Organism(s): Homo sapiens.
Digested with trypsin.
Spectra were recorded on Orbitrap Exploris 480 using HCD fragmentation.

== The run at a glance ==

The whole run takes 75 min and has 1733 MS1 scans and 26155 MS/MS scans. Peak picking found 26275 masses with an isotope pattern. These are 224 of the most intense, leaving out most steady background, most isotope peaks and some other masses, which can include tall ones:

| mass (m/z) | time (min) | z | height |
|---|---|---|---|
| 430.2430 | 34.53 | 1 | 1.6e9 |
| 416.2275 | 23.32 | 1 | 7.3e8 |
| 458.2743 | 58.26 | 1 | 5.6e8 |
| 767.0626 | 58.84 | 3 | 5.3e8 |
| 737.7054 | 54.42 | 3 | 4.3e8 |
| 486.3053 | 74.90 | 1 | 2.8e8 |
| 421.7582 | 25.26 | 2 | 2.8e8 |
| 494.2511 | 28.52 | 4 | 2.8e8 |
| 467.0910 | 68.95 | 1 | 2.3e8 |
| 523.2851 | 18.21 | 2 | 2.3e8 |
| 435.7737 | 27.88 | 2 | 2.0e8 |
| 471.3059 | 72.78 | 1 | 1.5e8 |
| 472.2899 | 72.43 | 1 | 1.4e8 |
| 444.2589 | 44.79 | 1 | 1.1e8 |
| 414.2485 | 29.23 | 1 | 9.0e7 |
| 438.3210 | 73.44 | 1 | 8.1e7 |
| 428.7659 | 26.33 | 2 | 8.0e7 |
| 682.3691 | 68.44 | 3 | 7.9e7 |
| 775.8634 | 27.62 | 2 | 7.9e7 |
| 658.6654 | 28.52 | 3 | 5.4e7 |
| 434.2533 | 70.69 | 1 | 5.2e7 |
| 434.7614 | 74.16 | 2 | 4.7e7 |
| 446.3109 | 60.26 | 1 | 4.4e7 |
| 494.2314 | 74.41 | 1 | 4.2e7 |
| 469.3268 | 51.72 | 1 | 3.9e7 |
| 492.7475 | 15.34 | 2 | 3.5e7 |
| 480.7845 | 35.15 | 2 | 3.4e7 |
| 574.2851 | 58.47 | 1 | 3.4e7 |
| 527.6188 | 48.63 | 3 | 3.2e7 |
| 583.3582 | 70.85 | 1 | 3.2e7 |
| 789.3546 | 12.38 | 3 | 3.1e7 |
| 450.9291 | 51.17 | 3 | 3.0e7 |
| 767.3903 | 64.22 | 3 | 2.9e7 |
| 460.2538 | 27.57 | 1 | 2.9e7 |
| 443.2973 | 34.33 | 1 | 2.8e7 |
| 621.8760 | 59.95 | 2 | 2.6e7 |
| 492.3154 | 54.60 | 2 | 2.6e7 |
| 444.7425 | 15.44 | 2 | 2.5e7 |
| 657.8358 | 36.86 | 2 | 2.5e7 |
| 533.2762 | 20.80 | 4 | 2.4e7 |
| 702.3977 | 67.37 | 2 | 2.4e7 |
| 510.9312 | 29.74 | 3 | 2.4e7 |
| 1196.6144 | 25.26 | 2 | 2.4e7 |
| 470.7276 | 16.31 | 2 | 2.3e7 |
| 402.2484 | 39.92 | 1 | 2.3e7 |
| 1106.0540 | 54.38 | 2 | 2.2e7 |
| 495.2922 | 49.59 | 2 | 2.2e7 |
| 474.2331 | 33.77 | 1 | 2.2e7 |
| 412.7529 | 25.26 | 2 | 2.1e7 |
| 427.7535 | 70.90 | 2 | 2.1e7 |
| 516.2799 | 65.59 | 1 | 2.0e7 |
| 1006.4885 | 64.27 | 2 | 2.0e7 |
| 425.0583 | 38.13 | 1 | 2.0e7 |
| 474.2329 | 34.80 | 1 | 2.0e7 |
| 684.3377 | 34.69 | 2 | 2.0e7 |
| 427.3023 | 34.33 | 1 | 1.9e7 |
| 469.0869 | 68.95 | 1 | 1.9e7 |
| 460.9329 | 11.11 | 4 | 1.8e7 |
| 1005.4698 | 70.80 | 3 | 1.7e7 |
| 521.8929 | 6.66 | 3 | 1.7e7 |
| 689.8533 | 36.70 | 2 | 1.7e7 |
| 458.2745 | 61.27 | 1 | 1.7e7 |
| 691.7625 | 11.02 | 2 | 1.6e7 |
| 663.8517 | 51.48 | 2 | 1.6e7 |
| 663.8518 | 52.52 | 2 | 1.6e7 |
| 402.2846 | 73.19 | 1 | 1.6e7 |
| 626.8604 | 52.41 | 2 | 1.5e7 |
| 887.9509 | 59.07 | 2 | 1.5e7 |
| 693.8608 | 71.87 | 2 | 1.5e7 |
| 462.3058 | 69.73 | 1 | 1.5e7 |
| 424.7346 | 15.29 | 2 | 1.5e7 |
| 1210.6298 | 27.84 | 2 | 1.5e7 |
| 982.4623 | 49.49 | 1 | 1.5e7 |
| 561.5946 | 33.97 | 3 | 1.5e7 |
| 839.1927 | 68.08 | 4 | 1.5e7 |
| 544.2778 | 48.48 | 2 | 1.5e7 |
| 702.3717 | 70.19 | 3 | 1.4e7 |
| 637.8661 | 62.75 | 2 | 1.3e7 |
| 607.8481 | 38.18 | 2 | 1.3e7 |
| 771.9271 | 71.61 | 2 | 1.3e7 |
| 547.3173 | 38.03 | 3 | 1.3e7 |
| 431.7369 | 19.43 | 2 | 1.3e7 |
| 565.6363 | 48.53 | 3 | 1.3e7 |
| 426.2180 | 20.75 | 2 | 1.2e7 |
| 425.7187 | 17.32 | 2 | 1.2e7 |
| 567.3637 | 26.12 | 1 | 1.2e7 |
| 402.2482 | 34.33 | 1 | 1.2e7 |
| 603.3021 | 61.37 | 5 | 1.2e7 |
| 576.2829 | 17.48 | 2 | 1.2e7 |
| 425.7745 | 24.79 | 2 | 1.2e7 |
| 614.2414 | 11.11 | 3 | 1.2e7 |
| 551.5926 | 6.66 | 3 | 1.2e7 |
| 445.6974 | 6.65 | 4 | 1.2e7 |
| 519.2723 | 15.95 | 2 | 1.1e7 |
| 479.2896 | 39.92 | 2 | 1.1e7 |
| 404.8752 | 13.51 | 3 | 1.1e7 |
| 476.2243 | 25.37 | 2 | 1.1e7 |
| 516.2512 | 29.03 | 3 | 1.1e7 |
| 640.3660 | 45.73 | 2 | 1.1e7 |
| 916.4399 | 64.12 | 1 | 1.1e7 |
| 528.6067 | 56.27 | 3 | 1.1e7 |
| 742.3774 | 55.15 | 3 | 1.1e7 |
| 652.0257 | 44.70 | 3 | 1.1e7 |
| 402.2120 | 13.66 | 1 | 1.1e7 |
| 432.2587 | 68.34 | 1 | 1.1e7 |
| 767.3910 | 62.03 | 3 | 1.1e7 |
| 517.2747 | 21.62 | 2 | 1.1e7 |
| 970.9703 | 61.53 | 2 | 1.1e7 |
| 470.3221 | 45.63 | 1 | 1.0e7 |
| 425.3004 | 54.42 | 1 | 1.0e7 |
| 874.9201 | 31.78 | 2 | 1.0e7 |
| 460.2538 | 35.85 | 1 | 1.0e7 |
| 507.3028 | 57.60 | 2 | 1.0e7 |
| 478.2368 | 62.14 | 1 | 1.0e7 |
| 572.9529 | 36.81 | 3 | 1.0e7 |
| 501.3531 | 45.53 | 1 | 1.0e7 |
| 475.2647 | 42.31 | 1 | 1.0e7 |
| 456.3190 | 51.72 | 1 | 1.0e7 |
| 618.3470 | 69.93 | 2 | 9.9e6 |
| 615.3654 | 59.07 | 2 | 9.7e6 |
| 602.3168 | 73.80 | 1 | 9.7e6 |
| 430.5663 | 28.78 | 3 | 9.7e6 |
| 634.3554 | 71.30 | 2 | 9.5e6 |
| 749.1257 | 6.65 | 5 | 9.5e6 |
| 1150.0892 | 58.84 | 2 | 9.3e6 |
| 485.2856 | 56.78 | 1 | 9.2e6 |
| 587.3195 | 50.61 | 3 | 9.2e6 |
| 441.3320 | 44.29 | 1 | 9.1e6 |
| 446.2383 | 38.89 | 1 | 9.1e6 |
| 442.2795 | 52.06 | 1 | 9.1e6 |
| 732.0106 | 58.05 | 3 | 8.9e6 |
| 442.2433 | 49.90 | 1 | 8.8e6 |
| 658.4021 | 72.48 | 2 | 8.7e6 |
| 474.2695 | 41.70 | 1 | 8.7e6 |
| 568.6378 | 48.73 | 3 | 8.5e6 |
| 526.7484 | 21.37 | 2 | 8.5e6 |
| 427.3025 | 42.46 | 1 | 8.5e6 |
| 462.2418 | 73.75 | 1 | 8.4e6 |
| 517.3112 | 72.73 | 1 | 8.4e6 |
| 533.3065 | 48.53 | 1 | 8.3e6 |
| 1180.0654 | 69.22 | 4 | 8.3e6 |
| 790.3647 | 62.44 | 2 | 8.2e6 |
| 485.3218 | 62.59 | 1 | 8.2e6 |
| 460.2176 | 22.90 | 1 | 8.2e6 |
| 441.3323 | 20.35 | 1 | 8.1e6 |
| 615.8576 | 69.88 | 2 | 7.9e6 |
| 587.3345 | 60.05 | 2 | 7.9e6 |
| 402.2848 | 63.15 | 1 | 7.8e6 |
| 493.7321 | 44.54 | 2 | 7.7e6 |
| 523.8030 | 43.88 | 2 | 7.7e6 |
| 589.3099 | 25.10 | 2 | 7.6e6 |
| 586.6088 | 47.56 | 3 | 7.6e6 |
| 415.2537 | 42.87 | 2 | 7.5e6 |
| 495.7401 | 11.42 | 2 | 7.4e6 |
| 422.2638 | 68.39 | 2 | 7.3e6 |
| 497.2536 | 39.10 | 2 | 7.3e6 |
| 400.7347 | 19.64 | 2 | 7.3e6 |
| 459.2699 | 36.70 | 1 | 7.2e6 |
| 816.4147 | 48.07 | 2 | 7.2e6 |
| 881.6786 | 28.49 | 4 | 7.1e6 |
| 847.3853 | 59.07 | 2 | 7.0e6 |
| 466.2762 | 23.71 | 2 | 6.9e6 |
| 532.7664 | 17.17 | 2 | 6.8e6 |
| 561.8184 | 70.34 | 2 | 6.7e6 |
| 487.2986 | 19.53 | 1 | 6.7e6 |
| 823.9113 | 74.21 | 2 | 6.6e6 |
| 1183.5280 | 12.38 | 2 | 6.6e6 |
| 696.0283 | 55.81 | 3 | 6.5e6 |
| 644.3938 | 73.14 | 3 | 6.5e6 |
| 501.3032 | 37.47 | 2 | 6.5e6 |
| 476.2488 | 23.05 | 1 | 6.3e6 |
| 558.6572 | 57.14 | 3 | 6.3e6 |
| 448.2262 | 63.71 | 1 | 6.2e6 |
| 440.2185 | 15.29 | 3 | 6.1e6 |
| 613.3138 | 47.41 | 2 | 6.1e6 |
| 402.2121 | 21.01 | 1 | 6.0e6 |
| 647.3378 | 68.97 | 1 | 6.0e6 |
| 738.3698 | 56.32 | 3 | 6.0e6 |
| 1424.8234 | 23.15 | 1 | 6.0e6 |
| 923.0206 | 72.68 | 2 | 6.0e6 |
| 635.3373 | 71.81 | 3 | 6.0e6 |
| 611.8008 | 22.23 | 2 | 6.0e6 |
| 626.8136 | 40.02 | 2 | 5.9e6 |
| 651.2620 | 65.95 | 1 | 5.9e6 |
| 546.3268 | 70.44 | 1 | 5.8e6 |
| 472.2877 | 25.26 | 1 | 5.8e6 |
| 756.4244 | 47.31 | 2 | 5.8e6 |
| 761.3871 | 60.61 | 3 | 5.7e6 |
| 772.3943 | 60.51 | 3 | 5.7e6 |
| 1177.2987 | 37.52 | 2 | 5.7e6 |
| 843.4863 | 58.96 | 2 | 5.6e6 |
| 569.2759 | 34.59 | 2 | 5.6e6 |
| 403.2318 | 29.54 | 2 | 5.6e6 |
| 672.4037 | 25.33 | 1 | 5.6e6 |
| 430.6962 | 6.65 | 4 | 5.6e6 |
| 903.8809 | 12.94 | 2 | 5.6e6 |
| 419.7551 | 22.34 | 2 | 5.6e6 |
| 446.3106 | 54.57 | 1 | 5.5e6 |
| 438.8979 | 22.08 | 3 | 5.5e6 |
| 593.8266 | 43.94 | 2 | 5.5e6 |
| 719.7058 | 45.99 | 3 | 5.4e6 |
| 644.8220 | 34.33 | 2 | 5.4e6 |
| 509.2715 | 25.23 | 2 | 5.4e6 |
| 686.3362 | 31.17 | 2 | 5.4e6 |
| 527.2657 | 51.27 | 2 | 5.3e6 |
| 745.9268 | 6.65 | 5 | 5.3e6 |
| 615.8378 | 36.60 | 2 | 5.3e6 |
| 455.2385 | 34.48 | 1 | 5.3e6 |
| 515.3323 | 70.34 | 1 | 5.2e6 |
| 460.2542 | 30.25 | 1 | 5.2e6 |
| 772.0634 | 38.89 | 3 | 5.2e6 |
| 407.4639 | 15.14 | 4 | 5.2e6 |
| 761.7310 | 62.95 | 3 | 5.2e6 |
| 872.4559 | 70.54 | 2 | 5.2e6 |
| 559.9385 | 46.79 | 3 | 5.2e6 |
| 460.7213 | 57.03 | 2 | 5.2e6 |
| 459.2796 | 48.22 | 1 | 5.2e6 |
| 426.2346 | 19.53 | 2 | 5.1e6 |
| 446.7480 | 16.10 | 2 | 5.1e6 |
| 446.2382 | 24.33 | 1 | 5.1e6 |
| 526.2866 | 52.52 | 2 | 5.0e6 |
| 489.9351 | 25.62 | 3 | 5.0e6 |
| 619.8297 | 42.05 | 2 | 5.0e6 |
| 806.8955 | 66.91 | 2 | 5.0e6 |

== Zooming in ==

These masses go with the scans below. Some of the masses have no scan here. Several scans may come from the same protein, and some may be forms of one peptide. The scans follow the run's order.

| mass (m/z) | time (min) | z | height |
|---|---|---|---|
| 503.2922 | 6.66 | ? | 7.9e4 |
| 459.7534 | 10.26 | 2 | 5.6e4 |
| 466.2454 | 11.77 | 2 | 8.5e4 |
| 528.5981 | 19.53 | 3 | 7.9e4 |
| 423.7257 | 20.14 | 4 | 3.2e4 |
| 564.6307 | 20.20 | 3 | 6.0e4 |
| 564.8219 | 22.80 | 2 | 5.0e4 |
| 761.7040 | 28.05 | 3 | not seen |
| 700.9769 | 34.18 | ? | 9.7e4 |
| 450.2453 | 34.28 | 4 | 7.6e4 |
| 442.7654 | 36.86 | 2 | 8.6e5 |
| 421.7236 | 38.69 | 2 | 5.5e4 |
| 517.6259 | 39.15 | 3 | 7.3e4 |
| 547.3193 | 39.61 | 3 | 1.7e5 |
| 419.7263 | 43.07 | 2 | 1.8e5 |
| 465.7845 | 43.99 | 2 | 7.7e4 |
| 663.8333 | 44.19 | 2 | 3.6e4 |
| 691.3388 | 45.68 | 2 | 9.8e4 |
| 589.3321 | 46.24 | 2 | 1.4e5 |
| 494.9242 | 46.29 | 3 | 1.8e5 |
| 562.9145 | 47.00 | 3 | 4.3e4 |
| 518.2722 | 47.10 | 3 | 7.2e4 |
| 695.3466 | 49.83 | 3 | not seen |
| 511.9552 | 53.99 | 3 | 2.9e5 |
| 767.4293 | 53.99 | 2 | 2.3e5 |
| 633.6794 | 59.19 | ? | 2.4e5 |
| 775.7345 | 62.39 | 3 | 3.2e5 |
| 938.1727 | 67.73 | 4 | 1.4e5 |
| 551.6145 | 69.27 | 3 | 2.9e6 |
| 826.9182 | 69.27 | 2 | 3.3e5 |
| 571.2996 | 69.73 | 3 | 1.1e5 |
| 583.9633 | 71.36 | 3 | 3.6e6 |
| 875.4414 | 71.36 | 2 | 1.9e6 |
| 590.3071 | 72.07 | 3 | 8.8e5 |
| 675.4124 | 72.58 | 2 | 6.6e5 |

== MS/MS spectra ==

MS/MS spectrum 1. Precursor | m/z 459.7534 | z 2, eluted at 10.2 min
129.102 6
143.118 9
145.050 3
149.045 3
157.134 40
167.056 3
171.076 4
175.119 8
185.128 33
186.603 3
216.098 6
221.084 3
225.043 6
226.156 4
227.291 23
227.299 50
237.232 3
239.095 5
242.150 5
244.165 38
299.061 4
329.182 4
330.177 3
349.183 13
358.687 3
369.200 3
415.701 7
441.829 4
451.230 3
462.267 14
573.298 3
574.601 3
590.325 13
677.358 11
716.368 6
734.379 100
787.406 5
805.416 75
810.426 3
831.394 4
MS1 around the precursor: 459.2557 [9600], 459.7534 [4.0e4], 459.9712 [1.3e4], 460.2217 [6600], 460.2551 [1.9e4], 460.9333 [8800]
Ion assignments:
mz,ion
157.134,a2
175.119,y1
185.128,b2
216.098,internal SQ
242.150,b3
329.182,b4
330.177,y6-18^2
349.183,y3
358.687,y7-18^2
462.267,y4
573.298,y5-17
590.325,y5
677.358,y6
716.368,y7-18
734.379,y7
787.406,y8-18
805.416,y8
Sequences that fit:
* IAGSQLSSR 0.99
Protein: Integrin alpha-X (ITGAX, P20702)

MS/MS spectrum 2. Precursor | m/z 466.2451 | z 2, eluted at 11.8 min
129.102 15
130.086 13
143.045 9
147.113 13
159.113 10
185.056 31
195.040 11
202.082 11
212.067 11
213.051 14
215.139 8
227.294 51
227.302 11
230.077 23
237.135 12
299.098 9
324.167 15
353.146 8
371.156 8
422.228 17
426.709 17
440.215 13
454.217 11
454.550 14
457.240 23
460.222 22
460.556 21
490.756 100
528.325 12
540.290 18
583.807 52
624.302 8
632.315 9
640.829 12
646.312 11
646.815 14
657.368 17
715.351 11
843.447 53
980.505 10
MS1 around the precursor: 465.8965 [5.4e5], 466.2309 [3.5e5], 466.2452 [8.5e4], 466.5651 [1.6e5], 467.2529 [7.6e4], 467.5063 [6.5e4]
Ion assignments:
mz,ion
129.102,y1-18
130.086,y1-17
147.113,y1
215.139,a2
457.240,precursor-18^2
Sequences that fit:
* ELEQERK 0.60
Protein: Moesin (MSN, P26038) (or a close relative), if the peptide is right

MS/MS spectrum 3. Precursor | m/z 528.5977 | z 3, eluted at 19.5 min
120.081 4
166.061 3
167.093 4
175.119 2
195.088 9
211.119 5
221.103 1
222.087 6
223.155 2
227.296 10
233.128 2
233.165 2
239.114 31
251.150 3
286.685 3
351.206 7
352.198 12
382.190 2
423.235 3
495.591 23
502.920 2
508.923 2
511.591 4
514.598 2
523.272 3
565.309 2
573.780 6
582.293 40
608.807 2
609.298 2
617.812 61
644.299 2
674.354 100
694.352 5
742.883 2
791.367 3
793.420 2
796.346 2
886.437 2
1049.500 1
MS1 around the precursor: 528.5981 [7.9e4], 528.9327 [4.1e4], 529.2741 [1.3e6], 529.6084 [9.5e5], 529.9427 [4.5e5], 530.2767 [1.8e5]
Ion assignments:
mz,ion
120.081,immonium F
565.309,y4
644.299,b5
694.352,y5
791.367,b6
793.420,y6
Sequences that fit:
* TEREQFVEFRDK 0.90
Protein: Calumenin (CALU, O43852)

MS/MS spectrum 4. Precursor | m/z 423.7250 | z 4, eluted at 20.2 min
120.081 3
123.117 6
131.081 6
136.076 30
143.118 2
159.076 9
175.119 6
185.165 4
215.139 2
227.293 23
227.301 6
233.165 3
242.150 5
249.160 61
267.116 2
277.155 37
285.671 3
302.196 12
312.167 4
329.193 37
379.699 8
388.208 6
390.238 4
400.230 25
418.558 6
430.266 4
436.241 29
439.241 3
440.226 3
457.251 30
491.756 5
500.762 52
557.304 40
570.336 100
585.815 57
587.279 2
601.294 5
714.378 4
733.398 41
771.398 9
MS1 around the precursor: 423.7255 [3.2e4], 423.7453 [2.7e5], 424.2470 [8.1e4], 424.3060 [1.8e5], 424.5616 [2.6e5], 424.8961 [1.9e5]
Ion assignments:
mz,ion
136.076,immonium Y
143.118,a2
175.119,y1
242.150,internal LQ
277.155,y5-17^2
285.671,y5^2
312.167,y3-17
329.193,y3
390.238,internal IYL
439.241,y4-18
440.226,y4-17
457.251,y4
570.336,y5
733.398,y6
Sequences that fit:
* LGSYEHRIYLQPGR via the M+3 peak 0.90
Protein: Inter-alpha-trypsin inhibitor heavy chain H2 (ITIH2, P19823)

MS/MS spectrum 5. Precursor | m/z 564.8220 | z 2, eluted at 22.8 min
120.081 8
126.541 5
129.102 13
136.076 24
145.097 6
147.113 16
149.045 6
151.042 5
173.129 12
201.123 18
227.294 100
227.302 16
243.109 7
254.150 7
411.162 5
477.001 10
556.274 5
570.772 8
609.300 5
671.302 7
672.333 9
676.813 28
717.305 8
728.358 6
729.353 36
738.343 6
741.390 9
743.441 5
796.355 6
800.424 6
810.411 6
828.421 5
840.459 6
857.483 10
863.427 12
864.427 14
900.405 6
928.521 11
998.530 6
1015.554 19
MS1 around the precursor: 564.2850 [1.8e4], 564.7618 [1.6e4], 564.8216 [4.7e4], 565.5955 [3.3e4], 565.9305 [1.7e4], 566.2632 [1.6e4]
Ion assignments:
mz,ion
129.102,y1-18
147.113,y1
173.129,a2
201.123,b2
254.150,b3-18
743.441,y6
840.459,y7-17
857.483,y7
928.521,y8
998.530,y9-17
1015.554,y9
Sequences that fit:
* LSANQQNILK 0.99
Protein: Transmembrane protein 33 (TMEM33, P57088)

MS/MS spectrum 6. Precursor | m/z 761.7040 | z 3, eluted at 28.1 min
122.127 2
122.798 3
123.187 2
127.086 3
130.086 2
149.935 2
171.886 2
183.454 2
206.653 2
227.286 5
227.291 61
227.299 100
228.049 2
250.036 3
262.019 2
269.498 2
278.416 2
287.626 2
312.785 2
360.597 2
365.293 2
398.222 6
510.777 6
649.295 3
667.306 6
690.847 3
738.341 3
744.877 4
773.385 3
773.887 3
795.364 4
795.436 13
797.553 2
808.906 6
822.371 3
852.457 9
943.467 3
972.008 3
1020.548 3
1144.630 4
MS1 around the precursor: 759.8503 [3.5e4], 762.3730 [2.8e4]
Ion assignments:
mz,ion
130.086,y1-17
398.222,y8^2
510.777,y11^2
649.295,b8-18
667.306,b8
738.341,b9
744.877,y17^2
773.385,y18^2
773.887,y18^2+i
795.364,b10
795.436,y8
808.906,y19^2
852.457,y9
943.467,y22^2
1020.548,y11
Sequences that fit:
* GEGGPP(+15.99)GVAGPP(+15.99)GGSGPAGPP(+15.99)GPQGVK 0.30
Protein: Collagen alpha-1(III) chain (COL3A1, P02461), if the peptide is right

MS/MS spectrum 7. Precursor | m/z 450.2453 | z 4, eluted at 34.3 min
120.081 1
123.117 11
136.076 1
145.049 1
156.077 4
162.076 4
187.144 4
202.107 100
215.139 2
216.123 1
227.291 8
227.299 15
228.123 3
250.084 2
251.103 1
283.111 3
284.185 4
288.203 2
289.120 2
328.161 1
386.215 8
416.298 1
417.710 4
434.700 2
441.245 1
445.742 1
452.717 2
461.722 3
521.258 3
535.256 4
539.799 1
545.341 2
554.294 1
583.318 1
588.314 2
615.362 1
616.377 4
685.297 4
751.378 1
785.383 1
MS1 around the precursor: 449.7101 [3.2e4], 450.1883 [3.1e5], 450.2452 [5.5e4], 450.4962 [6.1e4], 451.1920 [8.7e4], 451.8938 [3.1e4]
Ion assignments:
mz,ion
120.081,immonium F
416.298,y3
445.742,precursor-18^4
452.717,b8-18^2
461.722,b8^2
535.256,b9^2
539.799,y9^2
545.341,y4
583.318,b5
616.377,y5
Sequences that fit:
* ERLPSHSDFLAELRK 0.90
Protein: Integrin alpha-M (ITGAM, P11215)

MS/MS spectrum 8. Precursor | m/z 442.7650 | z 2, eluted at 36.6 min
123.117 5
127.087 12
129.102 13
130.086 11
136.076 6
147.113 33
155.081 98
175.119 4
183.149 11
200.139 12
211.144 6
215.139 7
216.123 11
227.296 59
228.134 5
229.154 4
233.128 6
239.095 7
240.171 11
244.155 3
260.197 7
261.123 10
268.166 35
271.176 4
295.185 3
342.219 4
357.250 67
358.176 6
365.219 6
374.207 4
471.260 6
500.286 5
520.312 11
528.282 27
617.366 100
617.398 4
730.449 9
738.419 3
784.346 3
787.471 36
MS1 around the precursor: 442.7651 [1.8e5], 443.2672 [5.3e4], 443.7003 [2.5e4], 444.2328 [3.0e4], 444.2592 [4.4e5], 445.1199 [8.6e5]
Ion assignments:
mz,ion
127.087,a2
129.102,y1-18
130.086,y1-17
136.076,immonium Y
147.113,y1
155.081,b2
183.149,internal IP-28
211.144,internal IP
233.128,internal PY-28
240.171,a3
260.197,y2
261.123,internal PY
268.166,b3
357.250,y3
358.176,internal PYP
365.219,b4
374.207,internal IPY
471.260,internal IPYP
500.286,a5
520.312,y4
528.282,b5
617.366,y5
730.449,y6
738.419,b7
787.471,y7
Sequences that fit:
* PGIPYPIK 0.99
Protein: Complement C5 (C5, P01031)

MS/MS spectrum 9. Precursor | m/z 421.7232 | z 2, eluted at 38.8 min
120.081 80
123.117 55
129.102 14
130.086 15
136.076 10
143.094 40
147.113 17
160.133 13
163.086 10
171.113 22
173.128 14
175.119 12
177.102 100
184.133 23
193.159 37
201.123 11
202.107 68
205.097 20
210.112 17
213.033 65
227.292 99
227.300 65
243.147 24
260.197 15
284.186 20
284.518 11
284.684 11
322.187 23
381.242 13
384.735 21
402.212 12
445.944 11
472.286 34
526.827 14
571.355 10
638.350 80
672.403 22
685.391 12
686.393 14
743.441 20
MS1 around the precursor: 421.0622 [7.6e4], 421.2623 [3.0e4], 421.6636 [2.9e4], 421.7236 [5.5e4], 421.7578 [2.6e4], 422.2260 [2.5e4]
Ion assignments:
mz,ion
120.081,immonium F
129.102,y1-18
130.086,y1-17
147.113,y1
177.102,a2
205.097,b2
260.197,y2
638.350,y5
Sequences that fit:
* GFSTW(+3.99)LK 0.85
Protein: Moesin (MSN, P26038)

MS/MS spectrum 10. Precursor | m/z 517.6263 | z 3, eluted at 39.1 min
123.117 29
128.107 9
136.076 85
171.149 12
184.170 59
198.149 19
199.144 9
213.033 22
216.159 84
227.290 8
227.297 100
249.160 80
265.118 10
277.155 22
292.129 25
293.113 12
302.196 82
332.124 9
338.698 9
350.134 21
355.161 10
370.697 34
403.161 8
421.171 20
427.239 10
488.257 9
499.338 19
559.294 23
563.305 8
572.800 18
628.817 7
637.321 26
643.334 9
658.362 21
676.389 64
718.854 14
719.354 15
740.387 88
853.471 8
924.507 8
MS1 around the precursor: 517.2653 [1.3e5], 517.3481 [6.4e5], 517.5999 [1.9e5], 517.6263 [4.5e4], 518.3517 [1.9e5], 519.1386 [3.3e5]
Ion assignments:
mz,ion
171.149,a2
199.144,b2
488.257,y4
559.294,y5
563.305,y10^2
658.362,y6
Sequences that fit:
* VVVGAPQEIVAANQR 0.90
Protein: Integrin alpha-M (ITGAM, P11215)

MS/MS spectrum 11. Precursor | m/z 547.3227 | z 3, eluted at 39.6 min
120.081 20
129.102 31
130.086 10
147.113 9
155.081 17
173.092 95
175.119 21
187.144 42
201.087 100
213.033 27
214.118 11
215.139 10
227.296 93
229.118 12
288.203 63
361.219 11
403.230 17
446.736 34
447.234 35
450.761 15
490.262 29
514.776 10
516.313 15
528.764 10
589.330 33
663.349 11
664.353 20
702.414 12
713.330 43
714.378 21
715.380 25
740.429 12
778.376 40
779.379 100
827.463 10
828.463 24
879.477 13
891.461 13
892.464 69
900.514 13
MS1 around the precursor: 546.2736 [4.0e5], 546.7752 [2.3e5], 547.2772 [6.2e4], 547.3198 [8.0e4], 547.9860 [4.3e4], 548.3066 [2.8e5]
Ion assignments:
mz,ion
175.119,y1
288.203,y2
450.761,y8^2
900.514,y8
Sequences that fit:
* KVLDARGSN(+0.98)SLPLLR 0.25
* KVLDARGSNSLPLLR via the M+1 peak 0.20
* QSVLQKKPKAEDLR 0.10
Protein: Transmembrane protein 33 (TMEM33, P57088), if the peptide is right

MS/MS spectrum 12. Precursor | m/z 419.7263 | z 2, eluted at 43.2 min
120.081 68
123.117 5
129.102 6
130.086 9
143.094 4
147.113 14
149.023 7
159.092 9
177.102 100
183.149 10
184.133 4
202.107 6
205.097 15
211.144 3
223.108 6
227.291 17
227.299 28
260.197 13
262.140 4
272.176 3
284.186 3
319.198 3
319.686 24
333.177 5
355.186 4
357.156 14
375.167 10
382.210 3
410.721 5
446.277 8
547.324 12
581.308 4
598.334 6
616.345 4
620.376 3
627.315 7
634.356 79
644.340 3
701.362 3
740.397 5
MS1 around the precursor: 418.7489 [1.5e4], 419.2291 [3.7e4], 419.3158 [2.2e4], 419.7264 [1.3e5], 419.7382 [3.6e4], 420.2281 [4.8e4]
Relative to scan 9, the neutral mass is about 3.99 Da lighter. Recurring here: scan 9's b2, y1 and y2. Shifted by that mass: that scan's y5 to 634.356.
Ion assignments:
mz,ion
120.081,immonium F
129.102,y1-18
130.086,y1-17
147.113,y1
159.092,immonium W
177.102,a2
205.097,b2
260.197,y2
375.167,b4-18
382.210,y6-18^2
410.721,precursor-18^2
446.277,y3
547.324,y4
616.345,y5-18
634.356,y5
Sequences that fit:
* GFSTWLK 0.99
Protein: Moesin (MSN, P26038)

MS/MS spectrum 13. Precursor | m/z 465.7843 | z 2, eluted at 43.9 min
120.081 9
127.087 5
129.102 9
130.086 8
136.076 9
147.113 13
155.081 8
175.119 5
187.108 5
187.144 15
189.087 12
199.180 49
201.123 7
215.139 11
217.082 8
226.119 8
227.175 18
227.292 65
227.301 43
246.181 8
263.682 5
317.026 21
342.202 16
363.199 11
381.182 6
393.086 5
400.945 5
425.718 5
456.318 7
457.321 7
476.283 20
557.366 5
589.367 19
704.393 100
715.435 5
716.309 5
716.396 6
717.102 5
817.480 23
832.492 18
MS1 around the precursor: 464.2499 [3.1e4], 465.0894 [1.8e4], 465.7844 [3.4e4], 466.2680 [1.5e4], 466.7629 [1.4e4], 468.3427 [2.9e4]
Ion assignments:
mz,ion
175.119,y1
187.144,internal IT-28
189.087,internal TS
199.180,a2
215.139,internal IT
227.175,b2
342.202,b3
363.199,y3
476.283,y4
589.367,y5
704.393,y6
817.480,y7
Sequences that fit:
* ILDIITSR 0.99
Protein: Annexin A6 (ANXA6, P08133)

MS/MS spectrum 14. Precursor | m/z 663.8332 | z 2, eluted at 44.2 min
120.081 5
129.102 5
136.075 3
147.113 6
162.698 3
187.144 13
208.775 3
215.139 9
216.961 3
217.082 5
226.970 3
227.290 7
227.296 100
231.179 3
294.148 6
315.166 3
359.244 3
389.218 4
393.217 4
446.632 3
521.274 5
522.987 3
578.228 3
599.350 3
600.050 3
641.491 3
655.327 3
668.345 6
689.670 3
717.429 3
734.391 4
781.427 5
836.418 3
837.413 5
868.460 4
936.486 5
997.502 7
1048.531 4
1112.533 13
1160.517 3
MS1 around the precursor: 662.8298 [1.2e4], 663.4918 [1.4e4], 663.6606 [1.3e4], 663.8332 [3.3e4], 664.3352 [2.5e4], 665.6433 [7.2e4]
Ion assignments:
mz,ion
120.081,immonium F
129.102,y1-18
147.113,y1
187.144,a2
215.139,b2
294.148,y2
389.218,internal LFQ
393.217,y3
521.274,y4
655.327,precursor-17^2
668.345,y5
717.429,y6-64
781.427,y6
868.460,y7
997.502,y8
1048.531,y9-64
1112.533,y9
Sequences that fit:
* ITDESLFQVM(+15.99)K 0.99
Protein: Toll-like receptor 2 (TLR2, O60603)

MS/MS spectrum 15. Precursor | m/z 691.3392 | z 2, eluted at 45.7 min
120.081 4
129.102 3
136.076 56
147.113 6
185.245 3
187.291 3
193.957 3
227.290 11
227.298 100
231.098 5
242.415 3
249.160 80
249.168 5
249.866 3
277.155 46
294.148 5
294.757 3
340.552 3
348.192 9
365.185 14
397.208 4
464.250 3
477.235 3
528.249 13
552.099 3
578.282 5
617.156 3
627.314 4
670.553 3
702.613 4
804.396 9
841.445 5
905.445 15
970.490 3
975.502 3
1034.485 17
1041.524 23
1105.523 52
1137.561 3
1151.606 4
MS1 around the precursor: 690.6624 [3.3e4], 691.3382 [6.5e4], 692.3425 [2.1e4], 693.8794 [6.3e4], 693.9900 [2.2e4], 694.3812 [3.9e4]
Ion assignments:
mz,ion
129.102,y1-18
136.076,immonium Y
147.113,y1
231.098,internal ET
249.160,a2
277.155,b2
294.148,y2
348.192,b3
365.185,y3
464.250,y4-64
477.235,b4
528.249,y4
578.282,b5
627.314,y5-64
804.396,y6
841.445,y7-64
905.445,y7
970.490,y8-64
1034.485,y8
1041.524,y9-64
1105.523,y9
Sequences that fit:
* YLAETLYYAM(+15.99)K 0.99
Protein: Annexin A5 (ANXA5, P08758)

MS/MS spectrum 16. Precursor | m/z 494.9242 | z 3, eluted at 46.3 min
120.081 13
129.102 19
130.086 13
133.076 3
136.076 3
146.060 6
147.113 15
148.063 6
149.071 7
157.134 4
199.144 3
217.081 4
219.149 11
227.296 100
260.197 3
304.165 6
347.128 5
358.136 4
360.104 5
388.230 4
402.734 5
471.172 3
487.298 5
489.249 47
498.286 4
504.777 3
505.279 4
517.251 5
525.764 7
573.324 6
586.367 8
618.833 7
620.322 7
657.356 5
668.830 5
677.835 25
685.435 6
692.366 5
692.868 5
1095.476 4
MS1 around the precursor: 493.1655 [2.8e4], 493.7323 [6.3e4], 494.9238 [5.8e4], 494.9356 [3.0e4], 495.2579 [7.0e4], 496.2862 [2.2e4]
Ion assignments:
mz,ion
120.081,immonium F
129.102,y1-18
130.086,y1-17
147.113,y1
260.197,y2
360.104,internal DED
471.172,b4-17
489.249,precursor-17^3
498.286,y7^2
517.251,b8^2
620.322,y9^2
668.830,b10^2
677.835,y10^2
Sequences that fit:
* KDEDLFREW(+3.99)LK 0.90
Protein: Barrier-to-autointegration factor (BANF1, O75531)

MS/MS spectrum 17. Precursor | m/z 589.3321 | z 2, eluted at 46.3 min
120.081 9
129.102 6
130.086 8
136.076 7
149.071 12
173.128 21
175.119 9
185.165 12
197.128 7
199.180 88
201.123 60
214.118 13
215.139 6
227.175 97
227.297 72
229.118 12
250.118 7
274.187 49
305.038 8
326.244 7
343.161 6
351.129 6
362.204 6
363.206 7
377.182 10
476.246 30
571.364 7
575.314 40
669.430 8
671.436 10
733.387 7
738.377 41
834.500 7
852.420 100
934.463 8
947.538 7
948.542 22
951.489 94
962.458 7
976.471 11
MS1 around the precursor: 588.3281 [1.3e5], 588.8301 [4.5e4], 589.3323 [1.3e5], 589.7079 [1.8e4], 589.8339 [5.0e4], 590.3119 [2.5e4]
Ion assignments:
mz,ion
136.076,immonium Y
175.119,y1
199.180,a2
214.118,internal VN
227.175,b2
274.187,y2
326.244,b3
377.182,internal VNY
476.246,y4
575.314,y5
738.377,y6
852.420,y7
934.463,y8-17
951.489,y8
Sequences that fit:
* LLVNYVSDVR 0.99
Protein: Cell surface glycoprotein MUC18 (MCAM, P43121)

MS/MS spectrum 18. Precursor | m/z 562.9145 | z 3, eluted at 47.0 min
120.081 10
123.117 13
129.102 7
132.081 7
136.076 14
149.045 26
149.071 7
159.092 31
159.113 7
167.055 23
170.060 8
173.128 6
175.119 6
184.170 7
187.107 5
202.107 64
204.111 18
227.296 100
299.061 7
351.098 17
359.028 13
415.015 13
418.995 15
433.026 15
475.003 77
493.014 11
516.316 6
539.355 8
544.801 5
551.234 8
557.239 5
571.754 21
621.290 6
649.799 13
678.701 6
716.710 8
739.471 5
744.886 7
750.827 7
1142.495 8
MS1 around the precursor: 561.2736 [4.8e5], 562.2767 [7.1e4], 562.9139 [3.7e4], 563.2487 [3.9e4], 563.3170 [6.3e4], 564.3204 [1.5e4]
Ion assignments:
mz,ion
120.081,immonium F
136.076,immonium Y
159.092,immonium W
175.119,y1
557.239,precursor-17^3
571.754,y9^2
621.290,y10^2
649.799,y11^2
750.827,y13^2
1142.495,y9
Sequences that fit:
* WSDGVGFSYHNFDR 0.90
Protein: C-type mannose receptor 2 (MRC2, Q9UBG0)

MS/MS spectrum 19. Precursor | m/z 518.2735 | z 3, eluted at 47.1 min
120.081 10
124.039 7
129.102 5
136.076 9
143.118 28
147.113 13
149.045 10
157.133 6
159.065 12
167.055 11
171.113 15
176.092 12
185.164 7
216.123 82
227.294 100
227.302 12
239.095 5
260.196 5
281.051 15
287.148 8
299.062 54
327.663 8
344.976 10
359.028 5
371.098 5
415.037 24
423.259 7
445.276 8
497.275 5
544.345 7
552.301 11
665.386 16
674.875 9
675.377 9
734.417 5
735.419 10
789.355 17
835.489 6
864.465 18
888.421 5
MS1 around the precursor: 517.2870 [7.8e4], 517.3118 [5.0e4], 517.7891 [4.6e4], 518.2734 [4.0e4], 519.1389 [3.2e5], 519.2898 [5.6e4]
Ion assignments:
mz,ion
129.102,y1-18
136.076,immonium Y
147.113,y1
260.196,y2
423.259,y3
552.301,y4
665.386,y5
674.875,y11^2
675.377,y11^2+i
789.355,b7
835.489,y7
888.421,b8
Sequences that fit:
* GM(+15.99)LREDAVLEYLK 0.99
Protein: Moesin (MSN, P26038)

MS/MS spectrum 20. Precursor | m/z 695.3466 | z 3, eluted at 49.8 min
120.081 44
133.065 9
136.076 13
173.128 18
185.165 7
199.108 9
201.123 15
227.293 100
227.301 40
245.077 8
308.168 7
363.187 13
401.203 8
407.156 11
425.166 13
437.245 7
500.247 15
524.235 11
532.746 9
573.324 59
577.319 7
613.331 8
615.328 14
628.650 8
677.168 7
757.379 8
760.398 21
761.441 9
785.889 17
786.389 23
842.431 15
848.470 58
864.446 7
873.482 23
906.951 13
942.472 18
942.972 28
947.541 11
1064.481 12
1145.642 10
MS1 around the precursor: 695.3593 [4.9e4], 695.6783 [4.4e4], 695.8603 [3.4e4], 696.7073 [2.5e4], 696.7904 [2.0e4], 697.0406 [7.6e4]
Ion assignments:
mz,ion
120.081,immonium F
136.076,immonium Y
308.168,b5^2
363.187,y3
437.245,y7^2
500.247,y4
524.235,b9-17^2
532.746,b9^2
613.331,y5
615.328,b5
760.398,y6
873.482,y7
1064.481,b9
Sequences that fit:
* RM(+15.99)PITYDNGFLFIHTDK 0.70
* RMP(+15.99)ITYDNGFLFIHTDK 0.30
Protein: Complement C5 (C5, P01031)

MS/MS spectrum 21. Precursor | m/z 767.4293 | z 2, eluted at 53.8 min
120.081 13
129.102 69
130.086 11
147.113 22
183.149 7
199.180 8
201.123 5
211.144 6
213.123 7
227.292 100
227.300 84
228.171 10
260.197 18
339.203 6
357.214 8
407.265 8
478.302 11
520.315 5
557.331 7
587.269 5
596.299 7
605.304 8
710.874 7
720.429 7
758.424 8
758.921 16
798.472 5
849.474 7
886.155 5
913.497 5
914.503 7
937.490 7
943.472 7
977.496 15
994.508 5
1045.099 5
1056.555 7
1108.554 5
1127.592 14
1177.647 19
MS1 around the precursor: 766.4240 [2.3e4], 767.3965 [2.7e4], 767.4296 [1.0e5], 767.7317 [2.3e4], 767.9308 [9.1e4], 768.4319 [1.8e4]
Ion assignments:
mz,ion
120.081,immonium F
129.102,y1-18
130.086,y1-17
147.113,y1
211.144,b2-17
228.171,b2
260.197,y2
339.203,b3-18
357.214,b3
407.265,y3
478.302,y4
557.331,b5
720.429,y6
758.424,precursor-18^2
758.921,precursor-17^2
849.474,y7
943.472,b8
1056.555,b9
1127.592,b10
1177.647,y10
Sequences that fit:
* KVESLQEEIAFLK 0.99
Protein: Vimentin (VIM, P08670)

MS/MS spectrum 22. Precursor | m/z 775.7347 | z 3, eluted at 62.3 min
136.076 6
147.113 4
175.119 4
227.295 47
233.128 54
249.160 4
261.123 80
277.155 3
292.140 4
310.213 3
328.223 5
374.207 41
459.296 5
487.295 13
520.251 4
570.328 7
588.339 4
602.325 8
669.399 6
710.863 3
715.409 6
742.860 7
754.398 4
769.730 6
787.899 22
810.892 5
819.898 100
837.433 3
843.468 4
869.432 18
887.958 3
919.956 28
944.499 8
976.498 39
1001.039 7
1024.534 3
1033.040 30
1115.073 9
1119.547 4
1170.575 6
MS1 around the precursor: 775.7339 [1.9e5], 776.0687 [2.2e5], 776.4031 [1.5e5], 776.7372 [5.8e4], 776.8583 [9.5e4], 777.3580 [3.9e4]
Ion assignments:
mz,ion
136.076,immonium Y
175.119,y1
233.128,a2
249.160,internal YI-28
261.123,b2
277.155,internal YI
292.140,internal PGH
310.213,internal ILT-18
328.223,internal ILT
374.207,b3
459.296,a4
487.295,b4
520.251,internal PGHLD
570.328,b5-18
588.339,b5
602.325,y5
669.399,b6-18
710.863,y12-64^2
715.409,y6
742.860,y12^2
754.398,precursor-64^3
769.730,precursor-18^3
787.899,y14-64^2
810.892,y14-18^2
819.898,y14^2
837.433,y15-64^2
843.468,y7
869.432,y15^2
919.956,b16^2
976.498,b17^2
1001.039,y18-64^2
1024.534,y18-17^2
1033.040,y18^2
1119.547,y9
1170.575,y10-64
Sequences that fit:
* PYILTVPGHLDEM(+15.99)QLDIQAR 0.98
Protein: Complement C4-A (C4A, P0C0L4) (or a close relative)

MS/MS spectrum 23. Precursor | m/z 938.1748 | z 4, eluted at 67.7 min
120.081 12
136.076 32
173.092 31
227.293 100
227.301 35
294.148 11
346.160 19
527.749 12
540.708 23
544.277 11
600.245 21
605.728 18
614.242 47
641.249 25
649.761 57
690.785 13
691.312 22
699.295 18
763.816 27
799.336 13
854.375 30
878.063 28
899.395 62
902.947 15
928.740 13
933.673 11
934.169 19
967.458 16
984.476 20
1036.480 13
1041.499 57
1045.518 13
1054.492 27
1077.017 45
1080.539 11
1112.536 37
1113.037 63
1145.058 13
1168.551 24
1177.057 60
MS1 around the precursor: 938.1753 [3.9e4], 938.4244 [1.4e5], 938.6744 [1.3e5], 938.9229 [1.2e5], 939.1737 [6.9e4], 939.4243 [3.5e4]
Ion assignments:
mz,ion
120.081,immonium F
136.076,immonium Y
294.148,y2
540.708,b8^2
605.728,b9-17^2
614.242,b9^2
641.249,b10-17^2
649.761,b10^2
690.785,b11-17^2
699.295,b11^2
763.816,b12^2
799.336,b13^2
902.947,y15^2
933.673,precursor-18^4
984.476,y16^2
1041.499,y17^2
1077.017,y18^2
1080.539,y19-64^2
1112.536,y19^2
1113.037,y19^2+i
1145.058,y20-64^2
1168.551,y20-17^2
1177.057,y20^2
Sequences that fit:
* QMREM(+31.99)EENFAVEAANYQDTIGRLQDEIQNM(+15.99)K 0.20
* QM(+31.99)REMEENFAVEAANYQDTIGRLQDEIQNM(+15.99)K 0.15
Protein: Vimentin (VIM, P08670), if the peptide is right

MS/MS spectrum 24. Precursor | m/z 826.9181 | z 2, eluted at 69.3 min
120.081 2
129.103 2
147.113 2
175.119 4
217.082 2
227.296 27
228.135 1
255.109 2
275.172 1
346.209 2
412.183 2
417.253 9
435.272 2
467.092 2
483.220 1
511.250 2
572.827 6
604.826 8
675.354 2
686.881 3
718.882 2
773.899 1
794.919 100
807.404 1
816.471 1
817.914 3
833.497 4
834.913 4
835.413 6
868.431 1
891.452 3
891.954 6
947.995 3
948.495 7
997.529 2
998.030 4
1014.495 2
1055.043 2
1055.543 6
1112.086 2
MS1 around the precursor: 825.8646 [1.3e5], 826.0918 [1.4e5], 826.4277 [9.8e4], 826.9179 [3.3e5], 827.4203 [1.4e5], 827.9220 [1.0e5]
Ion assignments:
mz,ion
120.081,immonium F
175.119,y1
217.082,b2
417.253,y6^2
435.272,y3
572.827,y9-64^2
604.826,y9^2
686.881,y11-64^2
718.882,y11^2
794.919,precursor-64^2
816.471,y6-17
817.914,precursor-18^2
833.497,y6
Sequences that fit:
* SELDM(+15.99)LDIREIFR 0.90
Protein: Annexin A6 (ANXA6, P08133)

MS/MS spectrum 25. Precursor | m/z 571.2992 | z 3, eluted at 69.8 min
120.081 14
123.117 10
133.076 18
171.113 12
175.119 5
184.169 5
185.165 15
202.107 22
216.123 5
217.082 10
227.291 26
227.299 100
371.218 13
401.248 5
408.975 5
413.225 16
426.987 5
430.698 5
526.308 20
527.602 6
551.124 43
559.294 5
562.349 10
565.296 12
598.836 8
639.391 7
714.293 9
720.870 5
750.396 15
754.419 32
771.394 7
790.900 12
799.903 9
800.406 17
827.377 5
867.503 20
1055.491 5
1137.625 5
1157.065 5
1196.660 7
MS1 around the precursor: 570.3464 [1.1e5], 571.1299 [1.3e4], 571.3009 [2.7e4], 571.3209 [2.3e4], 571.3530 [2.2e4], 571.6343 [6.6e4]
Ion assignments:
mz,ion
171.113,b2
175.119,y1
413.225,y3
526.308,y4
565.296,precursor-18^3
598.836,y10^2
639.391,y5
714.293,b7-18
720.870,y12^2
754.419,y6
771.394,y13^2
790.900,y14-18^2
799.903,y14^2
800.406,y14^2+i
827.377,b8-18
867.503,y7
1055.491,b10-18
1196.660,y10
Sequences that fit:
* LGTDEDTIIDIITHR 0.99
Protein: Annexin A6 (ANXA6, P08133)

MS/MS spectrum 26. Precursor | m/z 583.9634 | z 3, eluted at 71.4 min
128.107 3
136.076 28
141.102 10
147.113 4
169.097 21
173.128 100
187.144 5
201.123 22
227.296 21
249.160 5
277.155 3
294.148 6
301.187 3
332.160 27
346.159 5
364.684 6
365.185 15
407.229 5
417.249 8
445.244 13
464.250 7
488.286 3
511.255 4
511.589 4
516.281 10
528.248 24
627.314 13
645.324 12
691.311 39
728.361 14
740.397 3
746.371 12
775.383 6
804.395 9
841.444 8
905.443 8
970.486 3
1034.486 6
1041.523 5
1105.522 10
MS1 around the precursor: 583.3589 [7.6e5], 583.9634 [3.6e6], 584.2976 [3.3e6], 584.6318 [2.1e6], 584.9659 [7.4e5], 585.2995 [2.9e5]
Against scan 15, the neutral mass is about 368.20 Da heavier. Shared peaks include scan 15's y1, y2, y3, y4, y6, y7, y8 and y9.
Ion assignments:
mz,ion
136.076,immonium Y
141.102,internal PA-28
147.113,y1
169.097,internal PA
173.128,a2
201.123,b2
249.160,internal YL-28
277.155,internal YL
294.148,y2
301.187,y3-64
332.160,internal PAY
346.159,y5^2
365.185,y3
445.244,internal IPAY
464.250,y4-64
511.255,internal LYYA
516.281,internal PAYLA
528.248,y4
627.314,y5-64
645.324,internal PAYLAE
691.311,y5
740.397,y6-64
775.383,y13^2
804.395,y6
841.444,y7-64
905.443,y7
970.486,y8-64
1034.486,y8
1041.523,y9-64
1105.522,y9
Sequences that fit:
* SIPAYLAETLYYAM(+15.99)K 0.99
Protein: Annexin A5 (ANXA5, P08758)

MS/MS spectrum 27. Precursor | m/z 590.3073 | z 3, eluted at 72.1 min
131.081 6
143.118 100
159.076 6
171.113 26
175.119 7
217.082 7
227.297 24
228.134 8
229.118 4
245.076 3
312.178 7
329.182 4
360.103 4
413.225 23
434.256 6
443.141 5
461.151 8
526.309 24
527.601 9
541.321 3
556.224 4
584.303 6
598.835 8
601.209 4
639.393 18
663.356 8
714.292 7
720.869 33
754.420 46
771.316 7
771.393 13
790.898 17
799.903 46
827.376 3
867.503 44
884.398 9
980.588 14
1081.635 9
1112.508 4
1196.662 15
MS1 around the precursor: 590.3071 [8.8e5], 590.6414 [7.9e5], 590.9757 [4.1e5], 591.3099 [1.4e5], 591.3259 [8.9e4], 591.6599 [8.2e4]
Against scan 25, the neutral mass is about 57.02 Da heavier. The peaks in common include that scan's y5, y6, y7, y10, y10^2, y12^2, y13^2 and y14^2. Moved by the same mass: scan 25's b2 to 228.134 (b3 here).
Ion assignments:
mz,ion
131.081,internal GT-28
143.118,a2
159.076,internal GT
171.113,b2
175.119,y1
217.082,internal TD
228.134,b3
229.118,internal ID
245.076,internal DE
312.178,y2
329.182,b4
360.103,internal DED
413.225,y3
434.256,y7^2
461.151,internal TDED
526.309,y4
541.321,y9^2
584.303,precursor-18^3
598.835,y10^2
639.393,y5
663.356,y11^2
720.869,y12^2
754.420,y6
771.316,b8-18
771.393,y13^2
790.898,y14-18^2
799.903,y14^2
867.503,y7
884.398,b9-18
980.588,y8
1081.635,y9
1112.508,b11-18
1196.662,y10
Sequences that fit:
* GLGTDEDTIIDIITHR 0.99
Protein: Annexin A6 (ANXA6, P08133)

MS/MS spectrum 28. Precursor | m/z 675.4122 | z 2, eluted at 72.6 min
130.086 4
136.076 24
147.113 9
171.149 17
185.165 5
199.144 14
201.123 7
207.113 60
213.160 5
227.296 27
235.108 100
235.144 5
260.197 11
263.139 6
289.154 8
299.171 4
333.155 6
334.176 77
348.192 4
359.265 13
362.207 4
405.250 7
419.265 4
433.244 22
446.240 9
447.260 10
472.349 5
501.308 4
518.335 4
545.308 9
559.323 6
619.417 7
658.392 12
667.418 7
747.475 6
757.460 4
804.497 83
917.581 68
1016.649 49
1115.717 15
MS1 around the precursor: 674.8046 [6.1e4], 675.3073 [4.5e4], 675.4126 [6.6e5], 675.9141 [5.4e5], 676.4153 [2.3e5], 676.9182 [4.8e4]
Ion assignments:
mz,ion
130.086,y1-17
136.076,immonium Y
147.113,y1
171.149,internal VV-28
185.165,internal VL-28
199.144,internal VV
207.113,a2
213.160,internal VL
235.108,b2
235.144,internal YV-28
260.197,y2
263.139,internal YV
299.171,internal LGQ
333.155,internal GQF
334.176,b3
359.265,y3
362.207,internal YVV
405.250,a4
433.244,b4
446.240,internal LGQF
472.349,y4
619.417,y5
747.475,y6
804.497,y7
917.581,y8
1016.649,y9
1115.717,y10
Sequences that fit:
* AYVVLGQFLVLK 0.99
Protein: Barrier-to-autointegration factor (BANF1, O75531)

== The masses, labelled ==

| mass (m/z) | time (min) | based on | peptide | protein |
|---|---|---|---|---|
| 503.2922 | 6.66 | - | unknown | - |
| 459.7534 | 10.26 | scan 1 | IAGSQLSSR | ITGAX |
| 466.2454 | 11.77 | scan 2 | ELEQERK (uncertain) | MSN (or a close relative), if the peptide is right |
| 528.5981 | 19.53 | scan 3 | TEREQFVEFRDK | CALU |
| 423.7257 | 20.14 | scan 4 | LGSYEHRIYLQPGR via the M+3 peak | ITIH2 |
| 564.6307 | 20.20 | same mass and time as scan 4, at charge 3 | LGSYEHRIYLQPGR via the M+3 peak | ITIH2 |
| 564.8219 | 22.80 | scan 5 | LSANQQNILK | TMEM33 |
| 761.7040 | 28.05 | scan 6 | GEGGPP(+15.99)GVAGPP(+15.99)GGSGPAGPP(+15.99)GPQGVK (only a guess) | COL3A1, if the peptide is right |
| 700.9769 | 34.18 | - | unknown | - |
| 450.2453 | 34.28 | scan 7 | ERLPSHSDFLAELRK | ITGAM |
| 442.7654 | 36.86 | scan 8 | PGIPYPIK | C5 |
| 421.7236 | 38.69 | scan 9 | GFSTW(+3.99)LK | MSN |
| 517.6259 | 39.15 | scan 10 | VVVGAPQEIVAANQR | ITGAM |
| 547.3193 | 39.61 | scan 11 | KVLDARGSN(+0.98)SLPLLR (only a guess) | TMEM33, if the peptide is right |
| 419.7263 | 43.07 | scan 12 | GFSTWLK | MSN |
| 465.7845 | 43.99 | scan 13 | ILDIITSR | ANXA6 |
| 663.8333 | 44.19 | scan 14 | ITDESLFQVM(+15.99)K | TLR2 |
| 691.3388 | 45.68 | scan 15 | YLAETLYYAM(+15.99)K | ANXA5 |
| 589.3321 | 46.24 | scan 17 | LLVNYVSDVR | MCAM |
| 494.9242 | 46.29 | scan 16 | KDEDLFREW(+3.99)LK | BANF1 |
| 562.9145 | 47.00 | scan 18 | WSDGVGFSYHNFDR | MRC2 |
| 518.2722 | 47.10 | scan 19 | GM(+15.99)LREDAVLEYLK | MSN |
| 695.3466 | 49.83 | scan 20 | RM(+15.99)PITYDNGFLFIHTDK (site uncertain) | C5 |
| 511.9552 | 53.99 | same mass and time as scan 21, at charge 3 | KVESLQEEIAFLK | VIM |
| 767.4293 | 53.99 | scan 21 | KVESLQEEIAFLK | VIM |
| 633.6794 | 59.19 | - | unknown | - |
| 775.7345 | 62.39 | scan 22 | PYILTVPGHLDEM(+15.99)QLDIQAR | C4A (or a close relative) |
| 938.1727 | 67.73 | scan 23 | QMREM(+31.99)EENFAVEAANYQDTIGRLQDEIQNM(+15.99)K (only a guess) | VIM, if the peptide is right |
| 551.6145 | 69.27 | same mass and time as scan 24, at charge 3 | SELDM(+15.99)LDIREIFR | ANXA6 |
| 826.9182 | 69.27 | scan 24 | SELDM(+15.99)LDIREIFR | ANXA6 |
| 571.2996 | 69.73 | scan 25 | LGTDEDTIIDIITHR | ANXA6 |
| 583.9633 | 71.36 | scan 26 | SIPAYLAETLYYAM(+15.99)K | ANXA5 |
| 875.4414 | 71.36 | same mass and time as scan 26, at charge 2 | SIPAYLAETLYYAM(+15.99)K | ANXA5 |
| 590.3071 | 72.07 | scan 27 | GLGTDEDTIIDIITHR | ANXA6 |
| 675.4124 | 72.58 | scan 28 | AYVVLGQFLVLK | BANF1 |

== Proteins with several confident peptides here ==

- Scans 7 and 10: 2 peptides of Integrin alpha-M (ITGAM, P11215). These scans cover residues 46-60 and 1002-1016 of its 1152 residues.
- Scans 8 and 20: 2 peptides of Complement C5 (C5, P01031). These scans cover residues 116-132 and 365-372 of its 1676 residues.
- Scans 9, 12 and 19: 2 peptides of Moesin (MSN, P26038). These scans cover residues 54-60 and 181-193 of its 577 residues. Scan 2 may belong here too.
- Scans 13, 24, 25 and 27: 4 peptides of Annexin A6 (ANXA6, P08133). These scans cover residues 43-50, 282-294 and 378-393 of its 673 residues.
- Scans 15 and 26: 2 peptides of Annexin A5 (ANXA5, P08758). These scans cover residues 246-260 of its 320 residues.
- Scans 16 and 28: 2 peptides of Barrier-to-autointegration factor (BANF1, O75531). These scans cover residues 42-64 of its 89 residues.